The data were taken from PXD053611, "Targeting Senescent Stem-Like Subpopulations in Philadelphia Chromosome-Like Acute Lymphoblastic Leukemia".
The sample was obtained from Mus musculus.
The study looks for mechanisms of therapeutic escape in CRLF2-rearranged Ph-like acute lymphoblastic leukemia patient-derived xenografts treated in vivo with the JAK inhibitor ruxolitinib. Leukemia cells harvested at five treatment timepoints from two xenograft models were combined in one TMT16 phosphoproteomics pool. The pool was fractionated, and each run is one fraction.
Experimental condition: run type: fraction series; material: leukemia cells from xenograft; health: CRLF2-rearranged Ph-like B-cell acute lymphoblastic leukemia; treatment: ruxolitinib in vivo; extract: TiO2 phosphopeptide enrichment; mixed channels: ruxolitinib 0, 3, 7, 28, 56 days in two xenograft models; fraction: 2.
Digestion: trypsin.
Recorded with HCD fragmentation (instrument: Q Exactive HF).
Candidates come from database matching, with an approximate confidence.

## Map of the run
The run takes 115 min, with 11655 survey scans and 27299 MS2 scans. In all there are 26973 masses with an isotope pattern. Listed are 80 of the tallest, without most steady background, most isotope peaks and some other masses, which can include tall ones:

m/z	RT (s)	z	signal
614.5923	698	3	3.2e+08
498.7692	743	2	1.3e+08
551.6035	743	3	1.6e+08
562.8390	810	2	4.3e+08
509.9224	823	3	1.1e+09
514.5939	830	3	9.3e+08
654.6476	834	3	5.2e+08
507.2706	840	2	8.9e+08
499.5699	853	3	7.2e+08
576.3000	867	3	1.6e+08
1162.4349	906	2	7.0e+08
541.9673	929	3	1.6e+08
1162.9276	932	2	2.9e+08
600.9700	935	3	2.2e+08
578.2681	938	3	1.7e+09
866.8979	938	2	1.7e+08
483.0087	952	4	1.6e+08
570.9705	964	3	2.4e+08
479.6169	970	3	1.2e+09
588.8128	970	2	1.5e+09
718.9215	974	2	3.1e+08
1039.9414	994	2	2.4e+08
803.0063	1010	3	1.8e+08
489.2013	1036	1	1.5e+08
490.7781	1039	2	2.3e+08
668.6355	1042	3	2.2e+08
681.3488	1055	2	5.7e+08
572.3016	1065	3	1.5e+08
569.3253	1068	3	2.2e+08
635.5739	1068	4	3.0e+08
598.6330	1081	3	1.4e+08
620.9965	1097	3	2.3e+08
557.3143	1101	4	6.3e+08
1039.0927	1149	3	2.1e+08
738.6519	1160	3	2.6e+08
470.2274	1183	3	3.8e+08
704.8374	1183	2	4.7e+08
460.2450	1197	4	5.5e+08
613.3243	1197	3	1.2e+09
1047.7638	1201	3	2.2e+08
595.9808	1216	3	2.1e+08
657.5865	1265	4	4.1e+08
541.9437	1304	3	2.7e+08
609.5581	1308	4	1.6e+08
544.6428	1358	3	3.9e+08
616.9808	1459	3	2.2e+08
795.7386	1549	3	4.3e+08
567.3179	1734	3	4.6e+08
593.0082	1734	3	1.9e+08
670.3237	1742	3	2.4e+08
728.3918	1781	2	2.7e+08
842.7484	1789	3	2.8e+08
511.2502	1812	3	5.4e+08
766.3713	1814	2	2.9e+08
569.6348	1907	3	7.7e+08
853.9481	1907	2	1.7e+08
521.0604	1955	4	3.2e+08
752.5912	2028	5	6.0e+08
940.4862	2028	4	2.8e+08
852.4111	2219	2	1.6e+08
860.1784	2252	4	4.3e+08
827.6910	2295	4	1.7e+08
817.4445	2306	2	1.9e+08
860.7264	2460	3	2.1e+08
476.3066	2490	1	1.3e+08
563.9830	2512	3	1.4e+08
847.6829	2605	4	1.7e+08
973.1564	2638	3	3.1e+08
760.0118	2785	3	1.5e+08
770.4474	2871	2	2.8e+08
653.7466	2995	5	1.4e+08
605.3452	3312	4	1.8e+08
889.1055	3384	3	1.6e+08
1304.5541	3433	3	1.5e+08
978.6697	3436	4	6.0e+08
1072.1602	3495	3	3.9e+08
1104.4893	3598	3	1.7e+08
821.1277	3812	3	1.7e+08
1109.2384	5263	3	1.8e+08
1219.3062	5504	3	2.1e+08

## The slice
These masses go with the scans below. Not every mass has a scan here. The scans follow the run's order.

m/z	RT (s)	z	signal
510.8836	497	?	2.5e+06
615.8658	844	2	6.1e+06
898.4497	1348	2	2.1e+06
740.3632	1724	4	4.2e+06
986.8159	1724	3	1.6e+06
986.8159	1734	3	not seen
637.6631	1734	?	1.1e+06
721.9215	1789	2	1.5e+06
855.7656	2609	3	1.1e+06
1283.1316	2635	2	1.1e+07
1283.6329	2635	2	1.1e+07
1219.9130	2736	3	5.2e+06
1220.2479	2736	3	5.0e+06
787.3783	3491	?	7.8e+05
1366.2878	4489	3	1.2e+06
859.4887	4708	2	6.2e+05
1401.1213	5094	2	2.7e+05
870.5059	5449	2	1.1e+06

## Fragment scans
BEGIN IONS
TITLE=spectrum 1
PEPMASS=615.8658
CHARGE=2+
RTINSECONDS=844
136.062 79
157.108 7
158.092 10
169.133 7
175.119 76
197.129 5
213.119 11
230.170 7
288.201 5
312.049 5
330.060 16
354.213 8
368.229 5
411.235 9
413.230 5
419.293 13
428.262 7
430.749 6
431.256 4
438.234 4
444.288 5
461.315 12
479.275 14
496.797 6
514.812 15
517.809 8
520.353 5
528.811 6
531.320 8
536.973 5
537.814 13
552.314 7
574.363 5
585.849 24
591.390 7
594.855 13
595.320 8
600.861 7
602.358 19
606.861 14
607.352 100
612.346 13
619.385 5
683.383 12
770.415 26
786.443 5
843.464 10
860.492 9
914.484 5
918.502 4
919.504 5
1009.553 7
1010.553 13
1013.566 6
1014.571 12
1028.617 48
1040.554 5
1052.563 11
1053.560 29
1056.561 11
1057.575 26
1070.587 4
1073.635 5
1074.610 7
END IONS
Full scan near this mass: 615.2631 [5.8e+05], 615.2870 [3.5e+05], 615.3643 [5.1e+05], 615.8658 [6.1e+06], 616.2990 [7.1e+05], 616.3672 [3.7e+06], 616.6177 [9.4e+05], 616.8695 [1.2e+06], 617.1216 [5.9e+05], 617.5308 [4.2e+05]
Potential peptides: {"(tmtpro)-RSAPSGPVR": 0.99}
Peak assignments:
157.11 → y1-18
158.09 → y1-17
169.13 → internal PV-28
175.12 → y1
197.13 → internal PV
354.21 → y3-17
411.24 → y4-17
428.26 → y4
430.75 → b6^2
438.23 → internal PSGPV
461.32 → b1
479.28 → b7^2
520.35 → a2
528.81 → b8^2
531.32 → b2-17
591.39 → a3
595.32 → y6-17
602.36 → b3-17
606.86 → precursor-18^2
607.35 → precursor-17^2
612.35 → y6
619.39 → b3
683.38 → y7
770.42 → y8
786.44 → b5-17
843.46 → b6-17
860.49 → b6

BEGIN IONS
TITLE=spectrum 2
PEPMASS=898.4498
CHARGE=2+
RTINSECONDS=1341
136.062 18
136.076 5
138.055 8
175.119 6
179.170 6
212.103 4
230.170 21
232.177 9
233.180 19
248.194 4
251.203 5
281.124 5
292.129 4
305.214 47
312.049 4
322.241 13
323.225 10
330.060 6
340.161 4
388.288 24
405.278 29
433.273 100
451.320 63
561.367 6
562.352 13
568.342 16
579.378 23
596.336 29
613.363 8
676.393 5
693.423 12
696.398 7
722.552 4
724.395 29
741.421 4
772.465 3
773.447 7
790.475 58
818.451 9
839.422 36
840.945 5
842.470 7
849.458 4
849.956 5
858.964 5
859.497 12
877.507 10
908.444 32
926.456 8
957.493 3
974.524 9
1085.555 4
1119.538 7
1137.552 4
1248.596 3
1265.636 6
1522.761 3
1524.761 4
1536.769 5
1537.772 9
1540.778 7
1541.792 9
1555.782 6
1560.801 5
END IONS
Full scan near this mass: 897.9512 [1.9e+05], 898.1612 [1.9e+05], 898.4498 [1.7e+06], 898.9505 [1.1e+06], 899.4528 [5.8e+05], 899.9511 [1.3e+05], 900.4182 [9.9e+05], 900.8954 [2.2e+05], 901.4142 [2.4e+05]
Potential peptides: {"(tmtpro)-QYQDS(ph)PNQK(tmtpro)": 0.99}
Peak assignments:
136.08 → Imm-Y
212.10 → internal PN
292.13 → internal YQ
305.21 → cleaved tag
340.16 → internal PNQ
405.28 → a1
433.27 → b1
451.32 → y1
561.37 → y2-18
562.35 → y2-17
568.34 → a2
579.38 → y2
596.34 → b2
676.39 → y3-17
693.42 → y3
696.40 → a3
724.40 → b3
772.47 → y4-18
773.45 → y4-17
790.48 → y4
839.42 → b4
849.46 → precursor-98^2
849.96 → precursor-98^2 M+1
859.50 → y5-98
908.44 → b5-98
974.52 → y6-98
1119.54 → b7-98
1265.64 → y8-98

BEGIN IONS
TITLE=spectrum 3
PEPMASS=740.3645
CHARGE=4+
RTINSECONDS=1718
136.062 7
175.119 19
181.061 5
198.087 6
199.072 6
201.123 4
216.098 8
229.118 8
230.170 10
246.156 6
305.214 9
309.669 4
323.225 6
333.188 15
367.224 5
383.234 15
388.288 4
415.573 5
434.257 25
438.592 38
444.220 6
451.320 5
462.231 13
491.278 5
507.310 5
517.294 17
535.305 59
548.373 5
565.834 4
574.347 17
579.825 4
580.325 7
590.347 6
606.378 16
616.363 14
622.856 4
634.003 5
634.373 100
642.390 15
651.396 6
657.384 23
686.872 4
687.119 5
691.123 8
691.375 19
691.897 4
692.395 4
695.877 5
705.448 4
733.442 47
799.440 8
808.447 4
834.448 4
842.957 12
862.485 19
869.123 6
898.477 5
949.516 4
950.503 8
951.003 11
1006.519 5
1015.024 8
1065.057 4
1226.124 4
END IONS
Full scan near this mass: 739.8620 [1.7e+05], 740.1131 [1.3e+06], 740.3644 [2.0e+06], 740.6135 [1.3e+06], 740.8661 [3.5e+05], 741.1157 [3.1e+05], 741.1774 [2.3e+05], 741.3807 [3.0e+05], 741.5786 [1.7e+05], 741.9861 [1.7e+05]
Potential peptides: {"(tmtpro)-ETVVESQS(ph)SQSPS(ph)PK(tmtpro)RESAR picked at isotope +1": 0.45, "(tmtpro)-ETVVESQSSQS(ph)PS(ph)PK(tmtpro)RESAR picked at isotope +1": 0.40, "(tmtpro)-ETVVESQSS(ph)QSPS(ph)PK(tmtpro)RESAR picked at isotope +1": 0.05}
Peak assignments (first sequence):
175.12 → y1
198.09 → internal SQ-18
201.12 → internal TV
216.10 → internal SQ
229.12 → internal VE
246.16 → y2
305.21 → cleaved tag
309.67 → y5^2
333.19 → y3
383.23 → y7^3
434.26 → b1
444.22 → y4-18
462.23 → y4
507.31 → a2
517.29 → b2-18
535.31 → b2
565.83 → y7-17^2
574.35 → y7^2
606.38 → a3
616.36 → b3-18
634.37 → b3
657.38 → y9-98^2
705.45 → a4
733.44 → b4
808.45 → y12-98^2
862.49 → b5
949.52 → b6

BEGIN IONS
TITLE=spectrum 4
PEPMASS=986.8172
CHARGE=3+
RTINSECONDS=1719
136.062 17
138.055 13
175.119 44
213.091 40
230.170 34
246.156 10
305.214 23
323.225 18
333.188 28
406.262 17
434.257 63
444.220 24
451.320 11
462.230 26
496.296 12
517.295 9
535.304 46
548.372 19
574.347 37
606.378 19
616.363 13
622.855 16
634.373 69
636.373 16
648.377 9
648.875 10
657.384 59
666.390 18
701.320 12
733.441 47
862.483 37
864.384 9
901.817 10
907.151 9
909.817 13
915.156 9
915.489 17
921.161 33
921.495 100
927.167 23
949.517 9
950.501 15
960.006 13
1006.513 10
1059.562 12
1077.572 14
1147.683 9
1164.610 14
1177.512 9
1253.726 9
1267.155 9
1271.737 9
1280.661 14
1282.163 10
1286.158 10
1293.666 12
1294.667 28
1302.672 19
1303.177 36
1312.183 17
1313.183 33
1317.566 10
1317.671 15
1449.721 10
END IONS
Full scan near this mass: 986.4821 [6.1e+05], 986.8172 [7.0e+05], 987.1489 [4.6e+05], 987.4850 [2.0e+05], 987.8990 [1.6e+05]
Potential peptides: {"(tmtpro)-ETVVESQSSQS(ph)PS(ph)PK(tmtpro)RESAR picked at isotope +1": 0.75, "(tmtpro)-ETVVESQSS(ph)QSPS(ph)PK(tmtpro)RESAR picked at isotope +1": 0.15}
Peak assignments (first sequence):
175.12 → y1
246.16 → y2
305.21 → cleaved tag
333.19 → y3
406.26 → a1
434.26 → b1
444.22 → y4-18
462.23 → y4
517.30 → b2-18
535.30 → b2
574.35 → y7^2
606.38 → a3
616.36 → b3-18
634.37 → b3
657.38 → y9-98^2
733.44 → b4
862.48 → b5
949.52 → b6
1059.56 → b7-18
1077.57 → b7
1147.68 → y7
1164.61 → b8

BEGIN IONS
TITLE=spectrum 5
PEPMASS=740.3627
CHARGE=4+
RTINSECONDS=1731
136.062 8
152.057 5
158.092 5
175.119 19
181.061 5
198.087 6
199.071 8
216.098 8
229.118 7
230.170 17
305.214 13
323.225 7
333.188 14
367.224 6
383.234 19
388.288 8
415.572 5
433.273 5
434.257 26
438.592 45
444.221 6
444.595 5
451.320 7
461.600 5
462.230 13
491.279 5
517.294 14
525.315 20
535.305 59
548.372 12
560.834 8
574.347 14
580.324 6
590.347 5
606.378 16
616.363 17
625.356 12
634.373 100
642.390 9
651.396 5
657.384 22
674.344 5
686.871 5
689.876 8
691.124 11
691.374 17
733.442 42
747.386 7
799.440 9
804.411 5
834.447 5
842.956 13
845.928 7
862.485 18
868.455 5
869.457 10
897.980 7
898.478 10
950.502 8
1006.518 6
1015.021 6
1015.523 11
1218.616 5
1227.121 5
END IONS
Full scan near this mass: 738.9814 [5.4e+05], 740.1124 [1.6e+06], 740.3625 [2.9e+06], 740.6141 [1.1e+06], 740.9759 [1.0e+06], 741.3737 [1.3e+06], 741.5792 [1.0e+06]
Potential peptides: {"(tmtpro)-ETVVESQSSQS(ph)PS(ph)PK(tmtpro)RESAR picked at isotope +1": 0.65, "(tmtpro)-ETVVESQS(ph)SQSPS(ph)PK(tmtpro)RESAR picked at isotope +1": 0.10, "(tmtpro)-ETVVESQSS(ph)QSPS(ph)PK(tmtpro)RESAR picked at isotope +1": 0.10, "(tmtpro)-ETVVES(ph)QSSQSPS(ph)PK(tmtpro)RESAR picked at isotope +1": 0.10}
Peak assignments (first sequence):
158.09 → y1-17
175.12 → y1
198.09 → internal SQ-18
216.10 → internal SQ
229.12 → internal VE
305.21 → cleaved tag
333.19 → y3
383.23 → y7^3
434.26 → b1
444.22 → y4-18
462.23 → y4
517.29 → b2-18
535.31 → b2
574.35 → y7^2
606.38 → a3
616.36 → b3-18
634.37 → b3
657.38 → y9-98^2
733.44 → b4
862.49 → b5

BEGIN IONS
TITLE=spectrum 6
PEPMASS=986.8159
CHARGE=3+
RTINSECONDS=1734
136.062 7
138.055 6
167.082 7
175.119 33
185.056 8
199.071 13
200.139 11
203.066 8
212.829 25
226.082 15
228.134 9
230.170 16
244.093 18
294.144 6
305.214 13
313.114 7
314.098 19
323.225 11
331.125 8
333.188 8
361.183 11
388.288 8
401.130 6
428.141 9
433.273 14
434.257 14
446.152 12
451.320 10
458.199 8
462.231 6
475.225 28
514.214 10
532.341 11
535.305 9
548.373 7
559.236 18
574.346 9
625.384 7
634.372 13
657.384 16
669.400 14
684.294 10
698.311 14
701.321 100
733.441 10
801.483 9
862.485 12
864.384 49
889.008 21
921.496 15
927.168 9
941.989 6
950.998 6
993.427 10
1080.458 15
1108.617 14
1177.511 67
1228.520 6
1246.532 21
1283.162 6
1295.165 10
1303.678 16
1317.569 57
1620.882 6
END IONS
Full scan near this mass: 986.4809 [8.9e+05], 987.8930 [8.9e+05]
Potential peptides: {"(tmtpro)-ETVVESQSSQS(ph)PS(ph)PK(tmtpro)RESAR picked at isotope +1": 0.35, "(tmtpro)-ETVVES(ph)QSSQSPS(ph)PK(tmtpro)RESAR picked at isotope +1": 0.25, "(tmtpro)-ETVVESQS(ph)SQSPS(ph)PK(tmtpro)RESAR picked at isotope +1": 0.15, "(tmtpro)-ETVVESQSS(ph)QSPS(ph)PK(tmtpro)RESAR picked at isotope +1": 0.10, "another sequence or form": 0.15}
Peak assignments (first sequence):
175.12 → y1
305.21 → cleaved tag
333.19 → y3
434.26 → b1
462.23 → y4
535.31 → b2
574.35 → y7^2
634.37 → b3
657.38 → y9-98^2
733.44 → b4
862.49 → b5

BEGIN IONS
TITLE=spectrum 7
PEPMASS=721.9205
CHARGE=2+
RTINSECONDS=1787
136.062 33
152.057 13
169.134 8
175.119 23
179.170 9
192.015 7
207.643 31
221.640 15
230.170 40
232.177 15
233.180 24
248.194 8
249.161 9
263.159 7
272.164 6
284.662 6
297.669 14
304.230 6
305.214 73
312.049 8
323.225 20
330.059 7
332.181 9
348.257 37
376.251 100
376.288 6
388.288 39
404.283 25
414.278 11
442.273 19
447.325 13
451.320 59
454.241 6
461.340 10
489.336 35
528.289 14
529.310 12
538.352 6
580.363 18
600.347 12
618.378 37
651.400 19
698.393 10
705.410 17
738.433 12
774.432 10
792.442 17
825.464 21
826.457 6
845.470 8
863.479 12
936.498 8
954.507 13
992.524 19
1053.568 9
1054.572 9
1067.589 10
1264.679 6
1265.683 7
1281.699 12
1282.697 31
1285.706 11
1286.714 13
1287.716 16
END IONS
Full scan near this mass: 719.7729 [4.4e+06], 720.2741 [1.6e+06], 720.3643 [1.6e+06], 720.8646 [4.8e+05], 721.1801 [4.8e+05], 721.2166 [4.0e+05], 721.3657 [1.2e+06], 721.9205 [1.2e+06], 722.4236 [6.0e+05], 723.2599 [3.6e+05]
Potential peptides: {"(tmtpro)-AIESSAEK(tmtpro)": 0.99}
Peak assignments:
305.21 → cleaved tag
348.26 → a1
376.25 → b1
451.32 → y1
461.34 → a2
489.34 → b2
580.36 → y2
618.38 → b3
651.40 → y3
705.41 → b4
738.43 → y4
774.43 → b5-18
792.44 → b5
825.46 → y5
845.47 → b6-18
863.48 → b6
936.50 → y6-18
954.51 → y6
992.52 → b7
1067.59 → y7

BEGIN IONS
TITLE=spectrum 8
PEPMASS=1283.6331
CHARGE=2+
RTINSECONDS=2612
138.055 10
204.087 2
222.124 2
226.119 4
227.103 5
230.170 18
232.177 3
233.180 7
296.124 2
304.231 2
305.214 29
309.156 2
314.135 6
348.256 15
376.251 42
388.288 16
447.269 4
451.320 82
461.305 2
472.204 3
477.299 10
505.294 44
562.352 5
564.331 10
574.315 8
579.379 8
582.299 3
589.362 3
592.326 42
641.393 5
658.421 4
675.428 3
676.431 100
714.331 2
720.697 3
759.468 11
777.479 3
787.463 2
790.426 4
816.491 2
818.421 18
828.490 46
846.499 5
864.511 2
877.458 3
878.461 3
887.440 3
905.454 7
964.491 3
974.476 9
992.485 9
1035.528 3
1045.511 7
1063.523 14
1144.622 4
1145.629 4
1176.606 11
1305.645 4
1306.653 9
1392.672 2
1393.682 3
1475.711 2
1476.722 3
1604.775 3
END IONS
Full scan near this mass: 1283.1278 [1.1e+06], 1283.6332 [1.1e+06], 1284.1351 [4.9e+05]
Potential peptides: {"(tmtpro)-AESPETSAVEST(ph)QSTPQK(tmtpro) picked at isotope +1": 0.55, "(tmtpro)-AESPETSAVES(ph)TQSTPQK(tmtpro) picked at isotope +1": 0.25, "(tmtpro)-AESPETSAVESTQS(ph)TPQK(tmtpro) picked at isotope +1": 0.15, "(tmtpro)-AESPETSAVESTQST(ph)PQK(tmtpro) picked at isotope +1": 0.05}
Peak assignments (first sequence):
226.12 → internal PQ
227.10 → internal PE
296.12 → internal ESP-18
305.21 → cleaved tag
314.14 → internal ESP
348.26 → a1
376.25 → b1
451.32 → y1
477.30 → a2
505.29 → b2
562.35 → y2-17
564.33 → a3
574.32 → b3-18
579.38 → y2
592.33 → b3
658.42 → y3-18
676.43 → y3
759.47 → y4-18
777.48 → y4
790.43 → a5
818.42 → b5
846.50 → y5-18
864.51 → y5
1176.61 → b9
1305.65 → b10
1306.65 → b10 M+1
1392.67 → b11
1393.68 → b11 M+1
1475.71 → b12-98
1476.72 → b12-98 M+1

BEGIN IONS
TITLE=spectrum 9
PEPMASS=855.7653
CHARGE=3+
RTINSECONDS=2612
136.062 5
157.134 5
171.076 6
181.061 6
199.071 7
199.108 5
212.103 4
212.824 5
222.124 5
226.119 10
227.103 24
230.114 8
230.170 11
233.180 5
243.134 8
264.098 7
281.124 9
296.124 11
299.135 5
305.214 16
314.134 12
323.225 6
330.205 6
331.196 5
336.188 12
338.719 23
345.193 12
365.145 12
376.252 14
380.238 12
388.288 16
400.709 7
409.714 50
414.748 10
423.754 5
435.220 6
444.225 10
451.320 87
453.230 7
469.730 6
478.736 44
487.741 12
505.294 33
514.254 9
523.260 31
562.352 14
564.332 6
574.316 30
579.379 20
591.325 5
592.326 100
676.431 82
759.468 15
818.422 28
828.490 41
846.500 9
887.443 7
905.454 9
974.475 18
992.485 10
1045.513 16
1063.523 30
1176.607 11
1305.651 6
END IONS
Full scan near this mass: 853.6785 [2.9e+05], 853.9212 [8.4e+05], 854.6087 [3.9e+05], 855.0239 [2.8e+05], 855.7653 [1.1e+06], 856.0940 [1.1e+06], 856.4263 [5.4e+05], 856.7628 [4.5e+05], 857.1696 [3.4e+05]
Potential peptides: {"(tmtpro)-AESPETSAVESTQST(ph)PQK(tmtpro)": 0.90}
Peak assignments:
199.11 → internal PE-28
212.10 → internal TQ-18
226.12 → internal PQ
227.10 → internal PE
230.11 → internal TQ
296.12 → internal ESP-18
305.21 → cleaved tag
314.13 → internal ESP
330.21 → y3-17^2
338.72 → y3^2
376.25 → b1
380.24 → y4-98^2
423.75 → y5-98^2
451.32 → y1
505.29 → b2
562.35 → y2-17
564.33 → a3
574.32 → b3-18
579.38 → y2
592.33 → b3
676.43 → y3
759.47 → y4-98
818.42 → b5
846.50 → y5-98
1176.61 → b9
1305.65 → b10

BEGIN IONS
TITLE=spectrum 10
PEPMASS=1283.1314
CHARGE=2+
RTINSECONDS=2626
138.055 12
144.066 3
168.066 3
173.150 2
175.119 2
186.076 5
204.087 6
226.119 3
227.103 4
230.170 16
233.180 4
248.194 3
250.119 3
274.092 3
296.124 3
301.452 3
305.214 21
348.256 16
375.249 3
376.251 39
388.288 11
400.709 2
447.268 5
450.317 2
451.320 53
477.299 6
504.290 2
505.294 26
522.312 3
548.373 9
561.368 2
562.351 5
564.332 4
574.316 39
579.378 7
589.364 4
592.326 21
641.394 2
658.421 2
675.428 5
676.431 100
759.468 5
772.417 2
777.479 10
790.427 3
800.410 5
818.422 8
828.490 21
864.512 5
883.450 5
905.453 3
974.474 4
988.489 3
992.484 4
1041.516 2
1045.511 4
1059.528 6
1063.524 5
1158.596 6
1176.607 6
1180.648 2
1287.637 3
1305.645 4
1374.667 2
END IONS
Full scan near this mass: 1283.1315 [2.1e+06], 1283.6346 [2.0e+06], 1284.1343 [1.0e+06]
Potential peptides: {"(tmtpro)-AESPETS(ph)AVESTQSTPQK(tmtpro)": 0.40, "(tmtpro)-AESPET(ph)SAVESTQSTPQK(tmtpro)": 0.30, "(tmtpro)-AESPETSAVES(ph)TQSTPQK(tmtpro)": 0.20}
Peak assignments (first sequence):
226.12 → internal PQ
227.10 → internal PE
305.21 → cleaved tag
348.26 → a1
376.25 → b1
451.32 → y1
477.30 → a2
505.29 → b2
561.37 → y2-18
562.35 → y2-17
564.33 → a3
574.32 → b3-18
579.38 → y2
592.33 → b3
658.42 → y3-18
676.43 → y3
759.47 → y4-18
777.48 → y4
790.43 → a5
800.41 → b5-18
818.42 → b5
864.51 → y5
988.49 → b7-98
1059.53 → b8-98
1158.60 → b9-98
1180.65 → y8
1287.64 → b10-98
1374.67 → b11-98

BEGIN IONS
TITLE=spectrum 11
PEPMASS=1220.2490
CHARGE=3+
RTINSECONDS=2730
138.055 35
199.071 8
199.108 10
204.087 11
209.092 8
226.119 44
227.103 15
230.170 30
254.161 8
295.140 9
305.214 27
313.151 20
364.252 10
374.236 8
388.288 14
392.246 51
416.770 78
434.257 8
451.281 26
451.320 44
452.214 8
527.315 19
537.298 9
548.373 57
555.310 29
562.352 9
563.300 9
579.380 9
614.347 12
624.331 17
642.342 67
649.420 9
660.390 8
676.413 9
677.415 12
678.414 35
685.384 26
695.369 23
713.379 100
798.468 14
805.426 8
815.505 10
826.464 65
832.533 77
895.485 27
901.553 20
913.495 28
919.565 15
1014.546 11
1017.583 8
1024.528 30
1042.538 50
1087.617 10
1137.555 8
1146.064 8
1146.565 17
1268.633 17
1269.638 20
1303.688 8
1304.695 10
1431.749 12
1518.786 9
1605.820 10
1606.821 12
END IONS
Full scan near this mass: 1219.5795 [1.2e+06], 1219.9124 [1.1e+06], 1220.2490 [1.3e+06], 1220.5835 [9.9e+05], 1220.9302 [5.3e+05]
Potential peptides: {"(tmtpro)-SYSALSEPEPQSSASQSSGASEADS(ph)PRQK(tmtpro) picked at isotope +2": 0.99}
Peak assignments:
199.11 → internal EP-28
209.09 → internal EP-18
226.12 → internal PQ
227.10 → internal EP
254.16 → internal PR
295.14 → internal PQS-18
305.21 → cleaved tag
313.15 → internal PQS
364.25 → a1
392.25 → b1
416.77 → y4^2
451.28 → y5-98^2
451.32 → y1
452.21 → internal PEPQ
527.32 → a2
537.30 → b2-18
555.31 → b2
562.35 → y2-17
579.38 → y2
614.35 → a3
624.33 → b3-18
642.34 → b3
685.38 → a4
695.37 → b4-18
713.38 → b4
798.47 → a5
815.51 → y4-17
826.46 → b5
832.53 → y4
895.49 → b6-18
901.55 → y5-98
913.50 → b6
1014.55 → a7
1024.53 → b7-18
1042.54 → b7
1087.62 → y7-98
1146.06 → y20-98^2
1146.57 → y20-98^2 M+1
1268.63 → b9
1269.64 → b9 M+1
1303.69 → y9-98
1304.70 → y9-98 M+1
1431.75 → y11-98
1518.79 → y12-98
1605.82 → y13-98
1606.82 → y13-98 M+1

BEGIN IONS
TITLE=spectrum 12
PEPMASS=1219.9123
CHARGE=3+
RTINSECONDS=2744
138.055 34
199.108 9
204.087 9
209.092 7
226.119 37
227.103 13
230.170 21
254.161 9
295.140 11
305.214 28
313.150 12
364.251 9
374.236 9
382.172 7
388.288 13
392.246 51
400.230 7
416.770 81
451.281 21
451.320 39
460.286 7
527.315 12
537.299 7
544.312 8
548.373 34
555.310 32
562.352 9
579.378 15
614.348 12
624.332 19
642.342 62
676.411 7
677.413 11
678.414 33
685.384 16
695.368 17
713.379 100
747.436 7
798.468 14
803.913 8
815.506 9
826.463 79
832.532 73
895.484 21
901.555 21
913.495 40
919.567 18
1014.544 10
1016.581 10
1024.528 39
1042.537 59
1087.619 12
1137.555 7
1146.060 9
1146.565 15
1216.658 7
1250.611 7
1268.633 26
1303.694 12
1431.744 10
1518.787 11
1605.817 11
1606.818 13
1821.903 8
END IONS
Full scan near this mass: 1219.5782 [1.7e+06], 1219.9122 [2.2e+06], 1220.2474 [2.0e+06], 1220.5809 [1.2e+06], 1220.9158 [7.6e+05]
Potential peptides: {"(tmtpro)-SYSALSEPEPQSSASQSSGASEADS(ph)PRQK(tmtpro) picked at isotope +1": 0.99}
Peak assignments:
199.11 → internal EP-28
209.09 → internal EP-18
226.12 → internal PQ
227.10 → internal EP
254.16 → internal PR
295.14 → internal PQS-18
305.21 → cleaved tag
313.15 → internal PQS
364.25 → a1
392.25 → b1
416.77 → y4^2
451.28 → y5-98^2
451.32 → y1
527.32 → a2
537.30 → b2-18
544.31 → y7-98^2
555.31 → b2
562.35 → y2-17
579.38 → y2
614.35 → a3
624.33 → b3-18
642.34 → b3
685.38 → a4
695.37 → b4-18
713.38 → b4
798.47 → a5
815.51 → y4-17
826.46 → b5
832.53 → y4
895.48 → b6-18
901.56 → y5-98
913.50 → b6
1014.54 → a7
1016.58 → y6-98
1024.53 → b7-18
1042.54 → b7
1087.62 → y7-98
1146.06 → y20-98^2
1146.57 → y20-98^2 M+1
1216.66 → y8-98
1250.61 → b9-18
1268.63 → b9
1303.69 → y9-98
1431.74 → y11-98
1518.79 → y12-98
1605.82 → y13-98
1606.82 → y13-98 M+1

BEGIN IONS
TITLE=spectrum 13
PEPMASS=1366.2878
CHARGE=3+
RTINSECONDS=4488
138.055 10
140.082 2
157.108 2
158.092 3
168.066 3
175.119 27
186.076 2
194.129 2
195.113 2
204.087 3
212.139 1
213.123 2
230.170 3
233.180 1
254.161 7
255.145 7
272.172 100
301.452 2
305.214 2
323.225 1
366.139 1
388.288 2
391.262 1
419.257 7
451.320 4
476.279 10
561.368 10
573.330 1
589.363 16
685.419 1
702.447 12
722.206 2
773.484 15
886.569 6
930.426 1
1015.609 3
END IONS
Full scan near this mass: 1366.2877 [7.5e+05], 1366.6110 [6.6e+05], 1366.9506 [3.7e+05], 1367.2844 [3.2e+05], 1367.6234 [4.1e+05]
Potential peptides: {"(tmtpro)-NGILAIEGTGS(ph)DVDDDM(ox)SGDEK(tmtpro)QDNESNVDPR": 0.35, "(tmtpro)-NGILAIEGTGSDVDDDM(ox)S(ph)GDEK(tmtpro)QDNESNVDPR": 0.25, "(tmtpro)-NGILAIEGT(ph)GSDVDDDM(ox)SGDEK(tmtpro)QDNESNVDPR": 0.25}
Peak assignments (first sequence):
157.11 → y1-18
158.09 → y1-17
175.12 → y1
254.16 → y2-18
255.15 → y2-17
272.17 → y2
305.21 → cleaved tag
391.26 → a1
419.26 → b1
476.28 → b2
561.37 → a3
589.36 → b3
685.42 → b4-17
702.45 → b4
773.48 → b5
886.57 → b6
930.43 → y8
1015.61 → b7

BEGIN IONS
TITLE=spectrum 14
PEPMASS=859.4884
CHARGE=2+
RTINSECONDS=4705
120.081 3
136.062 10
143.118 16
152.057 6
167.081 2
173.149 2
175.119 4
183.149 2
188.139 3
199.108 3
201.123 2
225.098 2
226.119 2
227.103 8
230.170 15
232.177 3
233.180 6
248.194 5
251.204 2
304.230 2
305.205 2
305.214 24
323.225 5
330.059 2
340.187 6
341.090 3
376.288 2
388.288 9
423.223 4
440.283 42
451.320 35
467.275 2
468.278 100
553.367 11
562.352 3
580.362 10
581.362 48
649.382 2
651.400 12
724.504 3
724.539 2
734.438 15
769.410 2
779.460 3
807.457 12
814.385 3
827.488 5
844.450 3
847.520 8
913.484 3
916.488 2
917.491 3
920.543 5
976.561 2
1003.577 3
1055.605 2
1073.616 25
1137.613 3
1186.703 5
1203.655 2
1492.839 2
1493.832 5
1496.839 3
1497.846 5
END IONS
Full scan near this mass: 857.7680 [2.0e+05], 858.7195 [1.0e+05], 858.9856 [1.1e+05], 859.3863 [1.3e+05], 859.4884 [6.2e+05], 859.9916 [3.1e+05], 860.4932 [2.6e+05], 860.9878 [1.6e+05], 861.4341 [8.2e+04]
Potential peptides: {"(tmtpro)-YLPELM(ox)AEK(tmtpro)": 0.99}
Peak assignments:
199.11 → internal PE-28
227.10 → internal PE
305.21 → cleaved tag
340.19 → internal LPE
440.28 → a1
451.32 → y1
468.28 → b1
553.37 → a2
562.35 → y2-18
580.36 → y2
581.36 → b2
651.40 → y3
734.44 → y4-64
779.46 → a4
807.46 → b4
827.49 → precursor-64^2
847.52 → y5-64
920.54 → b5
976.56 → y6-64
1003.58 → b6-64
1073.62 → y7-64
1137.61 → y7
1186.70 → y8-64
1203.66 → b8-64

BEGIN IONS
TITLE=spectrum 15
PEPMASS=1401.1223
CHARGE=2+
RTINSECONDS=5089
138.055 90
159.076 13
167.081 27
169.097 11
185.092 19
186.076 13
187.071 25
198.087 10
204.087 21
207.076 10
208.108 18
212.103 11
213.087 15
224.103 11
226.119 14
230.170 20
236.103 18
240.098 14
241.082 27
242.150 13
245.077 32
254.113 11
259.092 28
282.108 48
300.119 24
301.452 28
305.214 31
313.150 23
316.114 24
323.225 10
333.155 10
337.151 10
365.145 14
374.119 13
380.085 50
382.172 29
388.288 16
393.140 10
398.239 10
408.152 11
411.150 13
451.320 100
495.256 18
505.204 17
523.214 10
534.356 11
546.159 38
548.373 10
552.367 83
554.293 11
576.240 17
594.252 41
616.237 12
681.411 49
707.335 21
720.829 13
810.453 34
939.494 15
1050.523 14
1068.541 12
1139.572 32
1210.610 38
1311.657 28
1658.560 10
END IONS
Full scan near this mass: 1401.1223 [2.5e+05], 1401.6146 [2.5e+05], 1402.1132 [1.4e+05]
Potential peptides: {"(ac)-AADEEPDS(ph)PSGALQTAAEEEETK(tmtpro)": 0.75, "(ac)-AADEEPDSPS(ph)GALQTAAEEEETK(tmtpro)": 0.10}
Peak assignments (first sequence):
167.08 → b2-18
185.09 → b2
242.15 → internal GAL
282.11 → b3-18
300.12 → b3
305.21 → cleaved tag
313.15 → internal PSGA
316.11 → internal ADE
374.12 → internal DEE
380.09 → internal PDS(ph)
411.15 → b4-18
451.32 → y1
534.36 → y2-18
552.37 → y2
554.29 → internal PSGALQ
681.41 → y3
810.45 → y4
939.49 → y5
1050.52 → y6-18
1068.54 → y6
1139.57 → y7
1210.61 → y8
1311.66 → y9

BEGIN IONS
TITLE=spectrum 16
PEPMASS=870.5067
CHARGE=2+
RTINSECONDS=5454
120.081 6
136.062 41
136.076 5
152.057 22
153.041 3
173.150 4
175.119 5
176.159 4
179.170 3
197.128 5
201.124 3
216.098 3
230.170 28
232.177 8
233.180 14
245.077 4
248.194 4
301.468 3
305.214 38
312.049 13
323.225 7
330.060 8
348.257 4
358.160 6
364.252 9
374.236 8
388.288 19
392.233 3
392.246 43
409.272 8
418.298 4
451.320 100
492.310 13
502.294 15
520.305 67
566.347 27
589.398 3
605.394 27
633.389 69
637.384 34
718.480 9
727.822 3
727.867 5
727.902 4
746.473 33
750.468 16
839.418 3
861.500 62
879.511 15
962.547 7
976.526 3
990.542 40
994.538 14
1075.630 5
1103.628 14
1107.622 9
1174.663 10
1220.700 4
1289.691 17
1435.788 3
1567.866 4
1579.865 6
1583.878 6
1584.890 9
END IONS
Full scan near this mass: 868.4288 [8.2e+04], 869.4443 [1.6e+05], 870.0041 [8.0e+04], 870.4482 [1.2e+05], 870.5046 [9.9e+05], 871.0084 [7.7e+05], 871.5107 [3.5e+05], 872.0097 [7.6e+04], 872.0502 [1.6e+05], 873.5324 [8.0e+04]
Potential peptides: {"(tmtpro)-SQLIDELADK(tmtpro)": 0.99}
Peak assignments:
245.08 → internal DE
305.21 → cleaved tag
358.16 → internal IDE
364.25 → a1
392.25 → b1
451.32 → y1
492.31 → a2
502.29 → b2-18
520.31 → b2
566.35 → y2
605.39 → a3
633.39 → b3
637.38 → y3
718.48 → a4
746.47 → b4
750.47 → y4
861.50 → b5
879.51 → y5
962.55 → a6
976.53 → y6-18
990.54 → b6
994.54 → y6
1075.63 → a7
1103.63 → b7
1107.62 → y7
1174.66 → b8
1220.70 → y8
1289.69 → b9

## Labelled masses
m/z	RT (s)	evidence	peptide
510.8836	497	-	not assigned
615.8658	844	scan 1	(tmtpro)-RSAPSGPVR
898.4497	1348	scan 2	(tmtpro)-QYQDS(ph)PNQK(tmtpro)
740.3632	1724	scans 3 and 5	(tmtpro)-ETVVESQSSQS(ph)PS(ph)PK(tmtpro)RESAR picked at isotope +1 (site uncertain)
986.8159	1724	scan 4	(tmtpro)-ETVVESQSSQS(ph)PS(ph)PK(tmtpro)RESAR picked at isotope +1 (site uncertain)
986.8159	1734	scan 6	(tmtpro)-ETVVESQSSQS(ph)PS(ph)PK(tmtpro)RESAR picked at isotope +1 (site uncertain)
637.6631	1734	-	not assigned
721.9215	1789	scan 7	(tmtpro)-AIESSAEK(tmtpro)
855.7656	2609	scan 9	(tmtpro)-AESPETSAVESTQST(ph)PQK(tmtpro)
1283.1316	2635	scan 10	(tmtpro)-AESPETS(ph)AVESTQSTPQK(tmtpro) (site uncertain)
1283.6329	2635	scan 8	(tmtpro)-AESPETSAVEST(ph)QSTPQK(tmtpro) picked at isotope +1 (site uncertain)
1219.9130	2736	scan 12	(tmtpro)-SYSALSEPEPQSSASQSSGASEADS(ph)PRQK(tmtpro) picked at isotope +1
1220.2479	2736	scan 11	(tmtpro)-SYSALSEPEPQSSASQSSGASEADS(ph)PRQK(tmtpro) picked at isotope +2
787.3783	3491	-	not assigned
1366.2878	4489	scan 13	(tmtpro)-NGILAIEGTGS(ph)DVDDDM(ox)SGDEK(tmtpro)QDNESNVDPR (site uncertain)
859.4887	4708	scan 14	(tmtpro)-YLPELM(ox)AEK(tmtpro)
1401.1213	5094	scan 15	(ac)-AADEEPDS(ph)PSGALQTAAEEEETK(tmtpro) (site uncertain)
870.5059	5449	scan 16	(tmtpro)-SQLIDELADK(tmtpro)